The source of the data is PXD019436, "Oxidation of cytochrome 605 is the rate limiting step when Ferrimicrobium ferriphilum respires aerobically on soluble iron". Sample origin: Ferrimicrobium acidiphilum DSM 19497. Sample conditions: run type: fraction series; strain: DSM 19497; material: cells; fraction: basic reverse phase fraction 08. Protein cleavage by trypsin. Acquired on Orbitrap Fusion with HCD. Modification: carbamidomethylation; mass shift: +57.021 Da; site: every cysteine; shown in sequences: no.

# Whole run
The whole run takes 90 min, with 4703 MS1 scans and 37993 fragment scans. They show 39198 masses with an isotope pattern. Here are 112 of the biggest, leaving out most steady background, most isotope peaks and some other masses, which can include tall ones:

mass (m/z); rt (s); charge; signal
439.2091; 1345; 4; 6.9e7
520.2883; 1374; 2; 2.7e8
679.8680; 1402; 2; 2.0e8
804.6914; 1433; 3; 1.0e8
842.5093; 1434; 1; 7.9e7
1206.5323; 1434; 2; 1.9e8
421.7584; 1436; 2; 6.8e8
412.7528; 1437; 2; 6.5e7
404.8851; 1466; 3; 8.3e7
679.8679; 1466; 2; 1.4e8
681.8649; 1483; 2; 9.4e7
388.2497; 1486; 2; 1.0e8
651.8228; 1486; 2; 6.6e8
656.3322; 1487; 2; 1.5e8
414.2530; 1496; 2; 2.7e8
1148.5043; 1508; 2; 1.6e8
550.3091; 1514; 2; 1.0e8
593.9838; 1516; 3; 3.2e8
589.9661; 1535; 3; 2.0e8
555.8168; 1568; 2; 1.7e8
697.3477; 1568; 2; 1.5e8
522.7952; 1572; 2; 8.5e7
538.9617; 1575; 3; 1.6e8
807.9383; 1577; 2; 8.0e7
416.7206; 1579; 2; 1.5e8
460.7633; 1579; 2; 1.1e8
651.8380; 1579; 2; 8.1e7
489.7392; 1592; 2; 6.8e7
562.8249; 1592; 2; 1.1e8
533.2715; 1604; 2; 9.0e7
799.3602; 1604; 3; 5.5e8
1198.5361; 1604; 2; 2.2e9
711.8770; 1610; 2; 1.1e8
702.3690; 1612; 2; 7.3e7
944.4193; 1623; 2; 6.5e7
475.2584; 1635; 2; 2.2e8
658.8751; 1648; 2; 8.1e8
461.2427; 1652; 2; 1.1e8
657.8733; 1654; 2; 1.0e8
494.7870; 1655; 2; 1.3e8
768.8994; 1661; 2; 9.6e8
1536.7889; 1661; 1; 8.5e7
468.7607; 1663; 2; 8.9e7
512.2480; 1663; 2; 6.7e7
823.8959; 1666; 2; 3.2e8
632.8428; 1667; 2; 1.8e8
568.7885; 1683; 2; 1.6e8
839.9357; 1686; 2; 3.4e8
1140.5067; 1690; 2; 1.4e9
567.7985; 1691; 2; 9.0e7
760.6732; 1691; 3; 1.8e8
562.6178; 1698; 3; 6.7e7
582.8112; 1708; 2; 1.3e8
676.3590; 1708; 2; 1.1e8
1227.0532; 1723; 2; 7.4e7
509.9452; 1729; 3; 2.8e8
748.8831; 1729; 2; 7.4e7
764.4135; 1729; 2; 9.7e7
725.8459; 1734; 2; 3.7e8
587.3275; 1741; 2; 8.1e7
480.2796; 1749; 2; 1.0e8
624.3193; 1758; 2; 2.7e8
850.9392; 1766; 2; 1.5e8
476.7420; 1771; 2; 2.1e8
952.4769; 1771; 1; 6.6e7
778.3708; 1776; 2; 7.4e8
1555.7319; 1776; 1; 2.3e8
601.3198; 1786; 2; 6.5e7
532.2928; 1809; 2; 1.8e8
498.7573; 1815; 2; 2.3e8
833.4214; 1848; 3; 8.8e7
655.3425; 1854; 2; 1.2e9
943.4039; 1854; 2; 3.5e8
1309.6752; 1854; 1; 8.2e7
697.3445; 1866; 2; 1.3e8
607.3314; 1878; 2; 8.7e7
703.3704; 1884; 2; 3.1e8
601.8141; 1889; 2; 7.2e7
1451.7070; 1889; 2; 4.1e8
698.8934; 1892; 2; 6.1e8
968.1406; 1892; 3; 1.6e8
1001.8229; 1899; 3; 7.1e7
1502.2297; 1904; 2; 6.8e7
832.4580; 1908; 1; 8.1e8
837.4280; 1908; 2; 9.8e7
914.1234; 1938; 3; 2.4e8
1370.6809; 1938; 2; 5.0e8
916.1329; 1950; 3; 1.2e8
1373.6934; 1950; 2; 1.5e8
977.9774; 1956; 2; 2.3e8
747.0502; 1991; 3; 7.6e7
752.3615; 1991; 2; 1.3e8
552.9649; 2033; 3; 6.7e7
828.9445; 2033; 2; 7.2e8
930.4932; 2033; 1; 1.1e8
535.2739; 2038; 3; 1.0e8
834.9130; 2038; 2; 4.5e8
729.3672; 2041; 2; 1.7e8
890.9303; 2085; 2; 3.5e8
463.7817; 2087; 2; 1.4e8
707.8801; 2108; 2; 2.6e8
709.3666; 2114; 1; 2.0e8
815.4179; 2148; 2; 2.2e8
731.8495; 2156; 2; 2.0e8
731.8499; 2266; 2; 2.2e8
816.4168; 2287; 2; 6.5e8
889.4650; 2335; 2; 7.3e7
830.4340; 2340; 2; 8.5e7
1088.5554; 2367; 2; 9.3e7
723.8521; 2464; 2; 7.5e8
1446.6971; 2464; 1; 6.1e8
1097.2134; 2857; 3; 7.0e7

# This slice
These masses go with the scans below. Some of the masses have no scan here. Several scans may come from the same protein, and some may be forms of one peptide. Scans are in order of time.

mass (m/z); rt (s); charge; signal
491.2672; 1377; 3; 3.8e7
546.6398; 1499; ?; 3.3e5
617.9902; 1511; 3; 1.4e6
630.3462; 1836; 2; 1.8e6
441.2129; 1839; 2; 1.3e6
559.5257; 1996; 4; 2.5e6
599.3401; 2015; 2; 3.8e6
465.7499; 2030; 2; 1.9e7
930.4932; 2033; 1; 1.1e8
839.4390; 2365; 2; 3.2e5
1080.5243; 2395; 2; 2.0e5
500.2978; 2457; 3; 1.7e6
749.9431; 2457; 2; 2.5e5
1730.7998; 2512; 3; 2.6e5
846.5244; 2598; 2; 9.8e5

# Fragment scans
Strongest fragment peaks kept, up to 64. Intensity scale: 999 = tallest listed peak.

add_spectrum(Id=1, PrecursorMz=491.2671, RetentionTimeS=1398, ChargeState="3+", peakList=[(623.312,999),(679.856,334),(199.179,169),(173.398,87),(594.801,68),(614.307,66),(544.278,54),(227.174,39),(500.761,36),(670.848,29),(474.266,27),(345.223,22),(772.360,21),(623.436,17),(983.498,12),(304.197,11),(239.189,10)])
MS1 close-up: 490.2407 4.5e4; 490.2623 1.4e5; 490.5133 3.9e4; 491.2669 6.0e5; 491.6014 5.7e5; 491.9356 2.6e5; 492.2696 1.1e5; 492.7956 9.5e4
Peptide call: LLVYPATQAPAGDR [about even, 50%]
From: Protease 1 (P15636, Achromobacter lyticus), a common contaminant, if the peptide is right
Peak assignments:
ion	m/z
y12++	623.31
y13++	679.86
a2	199.18
y12-H2O++	614.31
b2	227.17
y13-H2O++	670.85
y10	983.50

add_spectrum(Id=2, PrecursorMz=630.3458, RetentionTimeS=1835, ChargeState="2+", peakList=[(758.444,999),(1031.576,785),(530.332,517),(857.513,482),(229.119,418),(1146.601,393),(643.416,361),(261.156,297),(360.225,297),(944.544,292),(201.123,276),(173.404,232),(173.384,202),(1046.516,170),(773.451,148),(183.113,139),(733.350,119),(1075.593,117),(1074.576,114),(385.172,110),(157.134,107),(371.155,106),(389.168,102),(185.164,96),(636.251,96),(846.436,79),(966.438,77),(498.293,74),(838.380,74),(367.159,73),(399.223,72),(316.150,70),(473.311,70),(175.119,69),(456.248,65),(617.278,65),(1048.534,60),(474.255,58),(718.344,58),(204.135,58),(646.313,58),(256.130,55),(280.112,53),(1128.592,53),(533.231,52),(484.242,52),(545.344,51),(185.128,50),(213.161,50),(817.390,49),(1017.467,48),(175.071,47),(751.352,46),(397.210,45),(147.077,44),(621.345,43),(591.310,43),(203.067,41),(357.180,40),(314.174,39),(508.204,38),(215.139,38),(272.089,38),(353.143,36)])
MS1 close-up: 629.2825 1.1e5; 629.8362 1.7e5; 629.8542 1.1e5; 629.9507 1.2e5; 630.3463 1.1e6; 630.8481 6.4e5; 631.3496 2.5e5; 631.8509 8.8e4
Peptide call: LDSSVDIGIVGGK [almost certain, 99%]
From: N-acetylglucosaminyl-diphospho-decaprenol L-rhamnosyltransferase (wbbL3, A0A0D8FVD5)
Peak assignments:
ion	m/z
y8	758.44
y11	1031.58
y6	530.33
y9	857.51
b2	229.12
y12	1146.60
y7	643.42
y3	261.16
y4	360.23
y10	944.54
a2	201.12
b4-H2O	385.17
int. DSSV	389.17
int. DIGI	399.22
b3	316.15
y5	473.31
b6	617.28
y2	204.14
y12-H2O	1128.59
b5-H2O	484.24
int. SS	175.07
int. SS-CO	147.08
p-H2O++	621.35
int. DS	203.07
Likely also present: LVAELSLGDGER (2+, m/z 629.84): y1 175.12, b2 213.16, y5 533.23, y6 646.31, y7 733.35, y8 846.44, y10 1046.52

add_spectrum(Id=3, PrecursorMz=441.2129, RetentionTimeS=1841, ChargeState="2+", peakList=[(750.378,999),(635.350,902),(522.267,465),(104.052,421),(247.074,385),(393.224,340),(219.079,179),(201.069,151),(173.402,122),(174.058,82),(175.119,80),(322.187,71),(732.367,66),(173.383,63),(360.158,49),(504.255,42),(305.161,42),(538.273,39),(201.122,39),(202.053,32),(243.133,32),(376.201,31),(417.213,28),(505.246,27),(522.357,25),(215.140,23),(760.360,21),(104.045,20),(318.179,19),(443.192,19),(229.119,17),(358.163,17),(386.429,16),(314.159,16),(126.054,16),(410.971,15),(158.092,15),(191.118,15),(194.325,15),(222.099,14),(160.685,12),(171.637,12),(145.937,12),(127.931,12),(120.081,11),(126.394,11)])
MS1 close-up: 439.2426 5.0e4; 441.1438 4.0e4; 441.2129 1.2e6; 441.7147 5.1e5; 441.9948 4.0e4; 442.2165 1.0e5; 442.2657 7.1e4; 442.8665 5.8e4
Peptide call: MDLEAFR [almost certain, 99%]
From: Ubiquinone/menaquinone biosynthesis C-methyltransferase UbiE (ubiE2, A0A0D8FUA6)
Peak assignments:
ion	m/z
y6	750.38
y5	635.35
y4	522.27
imm(M)	104.05
b2	247.07
y3	393.22
a2	219.08
y1	175.12
y2	322.19
y6-H2O	732.37
b3	360.16
y4-H2O	504.26
y2-NH3	305.16
int. DL-CO	201.12
int. LE	243.13
y3-NH3	376.20
y4-NH3	505.25
int. LE-CO	215.14
y5++	318.18
int. DL	229.12
int. DLE	358.16
y1-NH3	158.09
imm(F)	120.08

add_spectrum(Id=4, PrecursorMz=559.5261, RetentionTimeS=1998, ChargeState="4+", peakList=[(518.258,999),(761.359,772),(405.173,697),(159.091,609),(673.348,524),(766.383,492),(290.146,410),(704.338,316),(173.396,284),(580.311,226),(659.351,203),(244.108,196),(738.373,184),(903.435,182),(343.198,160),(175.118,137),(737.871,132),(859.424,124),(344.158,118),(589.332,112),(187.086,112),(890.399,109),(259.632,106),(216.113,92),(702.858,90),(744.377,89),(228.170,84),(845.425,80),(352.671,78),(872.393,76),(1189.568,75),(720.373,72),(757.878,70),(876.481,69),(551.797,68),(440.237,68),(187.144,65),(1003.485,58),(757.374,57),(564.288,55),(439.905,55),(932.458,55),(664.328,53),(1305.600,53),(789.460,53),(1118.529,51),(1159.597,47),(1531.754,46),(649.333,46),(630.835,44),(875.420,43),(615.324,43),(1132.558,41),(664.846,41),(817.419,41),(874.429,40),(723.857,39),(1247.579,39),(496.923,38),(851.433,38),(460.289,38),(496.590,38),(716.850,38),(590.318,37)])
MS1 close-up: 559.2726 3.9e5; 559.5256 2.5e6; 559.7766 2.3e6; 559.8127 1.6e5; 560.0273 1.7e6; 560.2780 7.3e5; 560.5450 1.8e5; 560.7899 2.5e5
Peptide call: VKDPVIHSPEGWEGWIDDR [almost certain, 99%]
From: TIGR04255 family protein (FEAC_19990, A0A0D8FTL0)
Peak assignments:
ion	m/z
y4	518.26
y6	761.36
y3	405.17
imm(W)	159.09
b12++	673.35
b14++	766.38
y2	290.15
y5	704.34
b11++	580.31
int. GW	244.11
b13++ isotope	738.37
b3	343.20
y1	175.12
b13++	737.87
b15++	859.42
y5-NH3++	344.16
y7	890.40
y4++	259.63
int. GW-CO	216.11
b2	228.17
y5++	352.67
y7-H2O	872.39
b14-NH3++	757.88
b10++	551.80
b14-H2O++	757.37
b7	789.46
b11	1159.60
b14	1531.75

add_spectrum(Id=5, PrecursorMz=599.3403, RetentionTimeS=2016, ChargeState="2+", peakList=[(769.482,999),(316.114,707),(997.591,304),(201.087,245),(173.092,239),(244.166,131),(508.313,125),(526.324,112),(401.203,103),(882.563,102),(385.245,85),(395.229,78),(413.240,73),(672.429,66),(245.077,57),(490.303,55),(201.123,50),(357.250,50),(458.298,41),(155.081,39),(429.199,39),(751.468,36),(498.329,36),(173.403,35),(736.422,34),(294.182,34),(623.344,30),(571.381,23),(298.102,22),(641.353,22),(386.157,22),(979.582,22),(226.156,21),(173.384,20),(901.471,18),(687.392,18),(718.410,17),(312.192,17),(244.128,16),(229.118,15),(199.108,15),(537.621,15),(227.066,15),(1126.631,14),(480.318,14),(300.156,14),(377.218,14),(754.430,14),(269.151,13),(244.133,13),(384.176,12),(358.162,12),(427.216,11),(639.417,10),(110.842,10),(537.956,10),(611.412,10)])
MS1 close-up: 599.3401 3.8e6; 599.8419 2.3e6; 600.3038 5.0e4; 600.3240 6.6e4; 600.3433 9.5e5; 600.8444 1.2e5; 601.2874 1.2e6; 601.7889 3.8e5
Peptide call: AEN(+0.98)LPTLTLPK [almost certain, 99%]
From: Cysteine-rich secretory protein family protein (FEAC_13360, A0A0D8FV72)
Peak assignments:
ion	m/z
y7	769.48
b3	316.11
y9	997.59
b2	201.09
a2	173.09
y2	244.17
int. PTLTL	526.32
a4	401.20
y8	882.56
y7++	385.25
int. PTLT	413.24
y6	672.43
int. EN(+0.98)	245.08
int. N(+0.98)L-CO	201.12
y3	357.25
y4	458.30
b4	429.20
y7-H2O	751.47
int. LPT-H2O	294.18
y5	571.38
b3-H2O	298.10
y9-H2O	979.58
y2-H2O	226.16
int. LPT	312.19
int. N(+0.98)L	229.12
int. PT	199.11
int. EN(+0.98)-H2O	227.07
y10	1126.63
int. EN(+0.98)L	358.16
int. N(+0.98)LPT	427.22

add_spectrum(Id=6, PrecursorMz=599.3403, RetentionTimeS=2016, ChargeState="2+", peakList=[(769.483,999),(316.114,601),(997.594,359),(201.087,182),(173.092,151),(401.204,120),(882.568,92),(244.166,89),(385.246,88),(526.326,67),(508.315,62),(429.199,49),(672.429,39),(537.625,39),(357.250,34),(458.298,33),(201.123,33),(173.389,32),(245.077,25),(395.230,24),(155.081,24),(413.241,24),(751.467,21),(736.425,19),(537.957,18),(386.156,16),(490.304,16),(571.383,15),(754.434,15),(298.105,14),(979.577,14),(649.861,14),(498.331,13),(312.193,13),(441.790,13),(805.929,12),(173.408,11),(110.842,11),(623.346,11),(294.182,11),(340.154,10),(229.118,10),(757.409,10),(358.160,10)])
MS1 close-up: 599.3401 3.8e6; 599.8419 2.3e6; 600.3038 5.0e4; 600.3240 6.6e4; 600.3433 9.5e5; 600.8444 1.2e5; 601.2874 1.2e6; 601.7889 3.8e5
Same precursor as scan 5 and at about the same time. The peaks in common include scan 5's y3, y4, y5, y6, y7, y7++, y8 and y9.
Peptide call: AEN(+0.98)LPTLTLPK [almost certain, 99%]
From: Cysteine-rich secretory protein family protein (FEAC_13360, A0A0D8FV72)
Peak assignments:
ion	m/z
y7	769.48
b3	316.11
y9	997.59
b2	201.09
a2	173.09
a4	401.20
y8	882.57
y2	244.17
y7++	385.25
int. PTLTL	526.33
b4	429.20
y6	672.43
y3	357.25
y4	458.30
int. N(+0.98)L-CO	201.12
int. EN(+0.98)	245.08
int. PTLT	413.24
y7-H2O	751.47
y5	571.38
b3-H2O	298.11
y9-H2O	979.58
int. LPT	312.19
y8++	441.79
int. LPT-H2O	294.18
int. N(+0.98)L	229.12
int. EN(+0.98)L	358.16

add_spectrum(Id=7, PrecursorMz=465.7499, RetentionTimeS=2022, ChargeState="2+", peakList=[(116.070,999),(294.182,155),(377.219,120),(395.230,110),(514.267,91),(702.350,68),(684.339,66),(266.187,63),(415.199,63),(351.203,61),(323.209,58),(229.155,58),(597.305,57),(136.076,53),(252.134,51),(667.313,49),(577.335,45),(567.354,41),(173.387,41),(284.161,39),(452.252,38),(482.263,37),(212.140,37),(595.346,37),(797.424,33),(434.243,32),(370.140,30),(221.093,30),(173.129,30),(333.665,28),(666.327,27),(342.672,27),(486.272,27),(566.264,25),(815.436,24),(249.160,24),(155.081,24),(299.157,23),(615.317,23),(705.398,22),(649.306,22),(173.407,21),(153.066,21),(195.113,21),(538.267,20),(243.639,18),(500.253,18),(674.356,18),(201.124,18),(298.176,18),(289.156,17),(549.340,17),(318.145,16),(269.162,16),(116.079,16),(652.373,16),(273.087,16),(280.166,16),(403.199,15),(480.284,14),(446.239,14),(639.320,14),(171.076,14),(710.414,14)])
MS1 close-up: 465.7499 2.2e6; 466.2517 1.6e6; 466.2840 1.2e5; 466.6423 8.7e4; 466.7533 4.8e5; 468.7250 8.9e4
Peptide call: YGPPVTSLP [almost certain, 99%]
From: Inner membrane protein YhaI (yhaI, A0A0D8FU62)
Peak assignments:
ion	m/z
y1	116.07
int. PPV	294.18
int. PPVT	395.23
b5	514.27
b7	702.35
b7-H2O	684.34
b4	415.20
int. GPPV	351.20
y2	229.16
b6-H2O	597.31
imm(Y)	136.08
int. GPP	252.13
int. PPVTS	482.26
y6-H2O	595.35
b8-H2O	797.42
b2	221.09
int. VT-CO	173.13
a5	486.27
b8	815.44
int. GP	155.08
b6	615.32
int. PP	195.11
a7	674.36
int. VT	201.12
y3-H2O	298.18
b3	318.15
y7	710.41

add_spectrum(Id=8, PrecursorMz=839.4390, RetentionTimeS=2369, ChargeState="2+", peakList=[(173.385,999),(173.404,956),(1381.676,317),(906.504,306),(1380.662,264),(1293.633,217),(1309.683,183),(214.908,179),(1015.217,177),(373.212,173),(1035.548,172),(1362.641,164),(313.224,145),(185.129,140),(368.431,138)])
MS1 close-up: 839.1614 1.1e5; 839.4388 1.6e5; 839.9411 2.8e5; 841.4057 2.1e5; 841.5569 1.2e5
Peptide call: ALLSEEEGAETLFLR [highly likely, 90%]
From: Iron-sulfur cluster insertion protein ErpA (erpA, A0A0D8FXF2)
Peak assignments:
ion	m/z
y12 isotope	1381.68
y8	906.50
y12	1380.66
y11	1293.63
y9	1035.55
b2	185.13

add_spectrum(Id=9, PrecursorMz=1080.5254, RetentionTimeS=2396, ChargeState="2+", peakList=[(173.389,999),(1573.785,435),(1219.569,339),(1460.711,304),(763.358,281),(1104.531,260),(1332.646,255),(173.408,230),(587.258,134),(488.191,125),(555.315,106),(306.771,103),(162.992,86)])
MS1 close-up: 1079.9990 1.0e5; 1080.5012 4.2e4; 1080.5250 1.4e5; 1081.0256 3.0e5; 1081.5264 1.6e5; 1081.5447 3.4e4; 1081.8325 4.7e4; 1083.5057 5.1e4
Peptide call: ACQQVLQLDGGDDMEVLLR [highly likely, 90%]
From: TIGR04255 family protein (FEAC_19990, A0A0D8FTL0)
Peak assignments:
ion	m/z
y14	1573.79
y11	1219.57
y13	1460.71
y10	1104.53
y12	1332.65
b5	587.26
b4	488.19

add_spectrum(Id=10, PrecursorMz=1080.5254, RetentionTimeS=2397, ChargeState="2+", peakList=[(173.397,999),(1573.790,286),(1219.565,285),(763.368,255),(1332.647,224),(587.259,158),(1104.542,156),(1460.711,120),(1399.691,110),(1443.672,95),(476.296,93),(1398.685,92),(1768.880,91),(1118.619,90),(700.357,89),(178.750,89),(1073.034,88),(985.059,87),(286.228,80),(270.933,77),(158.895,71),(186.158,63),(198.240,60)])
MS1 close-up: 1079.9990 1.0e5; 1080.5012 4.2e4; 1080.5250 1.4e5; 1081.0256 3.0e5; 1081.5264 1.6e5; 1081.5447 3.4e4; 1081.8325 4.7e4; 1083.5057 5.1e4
Same precursor as scan 9 and at about the same time. Recurring here: that scan's b5, y10, y11, y12, y13 and y14.
Peptide call: ACQQVLQLDGGDDMEVLLR [highly likely, 90%]
From: TIGR04255 family protein (FEAC_19990, A0A0D8FTL0)
Peak assignments:
ion	m/z
y14	1573.79
y11	1219.57
y12	1332.65
b5	587.26
y10	1104.54
y13	1460.71
y13-NH3	1443.67

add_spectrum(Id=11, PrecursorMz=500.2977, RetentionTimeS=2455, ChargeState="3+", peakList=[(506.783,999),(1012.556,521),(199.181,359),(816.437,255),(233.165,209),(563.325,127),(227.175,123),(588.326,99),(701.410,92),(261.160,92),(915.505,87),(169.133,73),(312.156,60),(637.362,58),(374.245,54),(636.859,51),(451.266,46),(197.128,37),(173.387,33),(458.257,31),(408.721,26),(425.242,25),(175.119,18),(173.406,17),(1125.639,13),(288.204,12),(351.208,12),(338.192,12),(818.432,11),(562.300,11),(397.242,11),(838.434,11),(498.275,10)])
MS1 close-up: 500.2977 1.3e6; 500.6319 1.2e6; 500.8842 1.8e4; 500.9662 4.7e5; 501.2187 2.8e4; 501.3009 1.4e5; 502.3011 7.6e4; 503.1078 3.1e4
Peptide call: IIFLPVDLHYLR [almost certain, 99%]
From: N-acetylglucosaminyl-diphospho-decaprenol L-rhamnosyltransferase (wbbL3, A0A0D8FVD5)
Peak assignments:
ion	m/z
y8++	506.78
y8	1012.56
a2	199.18
y6	816.44
int. IF-CO	233.17
y9++	563.33
b2	227.18
y4	588.33
y5	701.41
int. IF	261.16
y7	915.51
int. PV-CO	169.13
int. PVD	312.16
y10++ isotope	637.36
b3	374.25
y10++	636.86
y3	451.27
int. PV	197.13
y7++	458.26
y6++	408.72
int. LPVD	425.24
y1	175.12
y9	1125.64
y2	288.20
y5++	351.21
int. PVDLH	562.30

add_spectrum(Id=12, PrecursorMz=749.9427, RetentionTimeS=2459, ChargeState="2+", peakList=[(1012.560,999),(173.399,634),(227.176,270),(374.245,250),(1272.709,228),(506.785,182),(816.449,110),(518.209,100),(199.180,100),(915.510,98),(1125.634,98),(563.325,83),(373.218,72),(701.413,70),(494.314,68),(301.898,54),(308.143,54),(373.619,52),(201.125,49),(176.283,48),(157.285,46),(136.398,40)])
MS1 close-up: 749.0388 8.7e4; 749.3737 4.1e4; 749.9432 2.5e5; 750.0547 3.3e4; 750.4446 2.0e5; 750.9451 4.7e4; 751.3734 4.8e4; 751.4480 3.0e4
The same neutral mass as scan 11, at another charge and at about the same time. Shared peaks include that scan's b3, y5, y6, y7, y8, y8++, y9 and y9++.
Peptide call: IIFLPVDLHYLR [almost certain, 99%]
From: N-acetylglucosaminyl-diphospho-decaprenol L-rhamnosyltransferase (wbbL3, A0A0D8FVD5)
Peak assignments:
ion	m/z
y8	1012.56
b2	227.18
b3	374.25
y10	1272.71
y8++	506.79
y6	816.45
a2	199.18
y7	915.51
y9	1125.63
y9++	563.33
y5	701.41

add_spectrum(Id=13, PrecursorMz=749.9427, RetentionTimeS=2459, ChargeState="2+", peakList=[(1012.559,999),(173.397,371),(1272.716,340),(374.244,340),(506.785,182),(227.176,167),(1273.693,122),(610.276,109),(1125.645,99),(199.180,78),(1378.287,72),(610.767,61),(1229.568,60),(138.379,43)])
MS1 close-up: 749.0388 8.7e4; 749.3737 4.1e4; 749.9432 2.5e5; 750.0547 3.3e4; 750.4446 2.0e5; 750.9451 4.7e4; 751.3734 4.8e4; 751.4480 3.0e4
The same precursor as scan 12 and at about the same time. The peaks in common include scan 12's b2, b3, y8, y8++, y9 and y10.
Peptide call: IIFLPVDLHYLR [highly likely, 90%]
From: N-acetylglucosaminyl-diphospho-decaprenol L-rhamnosyltransferase (wbbL3, A0A0D8FVD5)
Peak assignments:
ion	m/z
y8	1012.56
y10	1272.72
b3	374.24
y8++	506.79
b2	227.18
y9	1125.65
a2	199.18

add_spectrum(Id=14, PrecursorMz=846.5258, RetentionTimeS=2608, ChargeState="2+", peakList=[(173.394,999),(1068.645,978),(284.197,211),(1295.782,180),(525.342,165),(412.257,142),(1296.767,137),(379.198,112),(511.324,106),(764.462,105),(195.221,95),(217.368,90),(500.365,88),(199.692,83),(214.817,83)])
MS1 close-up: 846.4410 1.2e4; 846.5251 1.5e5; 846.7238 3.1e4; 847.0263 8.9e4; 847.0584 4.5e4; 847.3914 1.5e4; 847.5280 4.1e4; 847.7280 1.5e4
Peptide call: LVALGAVPLGAVLGGVSAK [about even, 60%]
From: Enterobactin exporter EntS (FEAC_14880, A0A0D8FUB9), if the peptide is right
Peak assignments:
ion	m/z
y12	1068.65
b3	284.20
y15	1295.78
b6	525.34

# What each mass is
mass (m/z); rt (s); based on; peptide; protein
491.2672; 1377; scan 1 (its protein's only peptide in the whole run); LLVYPATQAPAGDR (only a guess); Protease 1 (P15636) of Achromobacter lyticus, a contaminant, if the peptide is right (rests on one peptide)
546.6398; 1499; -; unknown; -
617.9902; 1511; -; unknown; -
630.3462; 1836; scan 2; LDSSVDIGIVGGK; wbbL3
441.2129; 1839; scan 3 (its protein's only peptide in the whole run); MDLEAFR; ubiE2 (rests on one peptide)
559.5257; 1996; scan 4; VKDPVIHSPEGWEGWIDDR; TIGR04255 family protein (A0A0D8FTL0)
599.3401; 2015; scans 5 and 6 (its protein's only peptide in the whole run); AEN(+0.98)LPTLTLPK; Cysteine-rich secretory protein family protein (A0A0D8FV72) (rests on one peptide)
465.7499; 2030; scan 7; YGPPVTSLP; yhaI
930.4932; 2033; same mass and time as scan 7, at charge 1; YGPPVTSLP; yhaI
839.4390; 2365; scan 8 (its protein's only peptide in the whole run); ALLSEEEGAETLFLR; erpA (rests on one peptide)
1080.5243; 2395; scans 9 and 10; ACQQVLQLDGGDDMEVLLR; TIGR04255 family protein (A0A0D8FTL0)
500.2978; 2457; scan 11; IIFLPVDLHYLR; wbbL3
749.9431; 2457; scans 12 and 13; IIFLPVDLHYLR; wbbL3
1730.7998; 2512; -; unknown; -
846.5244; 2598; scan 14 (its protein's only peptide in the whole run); LVALGAVPLGAVLGGVSAK (uncertain); Enterobactin exporter EntS (A0A0D8FUB9), if the peptide is right (rests on one peptide)

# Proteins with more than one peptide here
- Scans 2, 11, 12 and 13: 2 peptides of N-acetylglucosaminyl-diphospho-decaprenol L-rhamnosyltransferase (wbbL3, A0A0D8FVD5). These scans cover residues 245-257 and 505-516 of its 779 residues.
- Scans 4, 9 and 10: 2 peptides of TIGR04255 family protein (FEAC_19990, A0A0D8FTL0). These scans cover residues 143-161 and 177-195 of its 261 residues.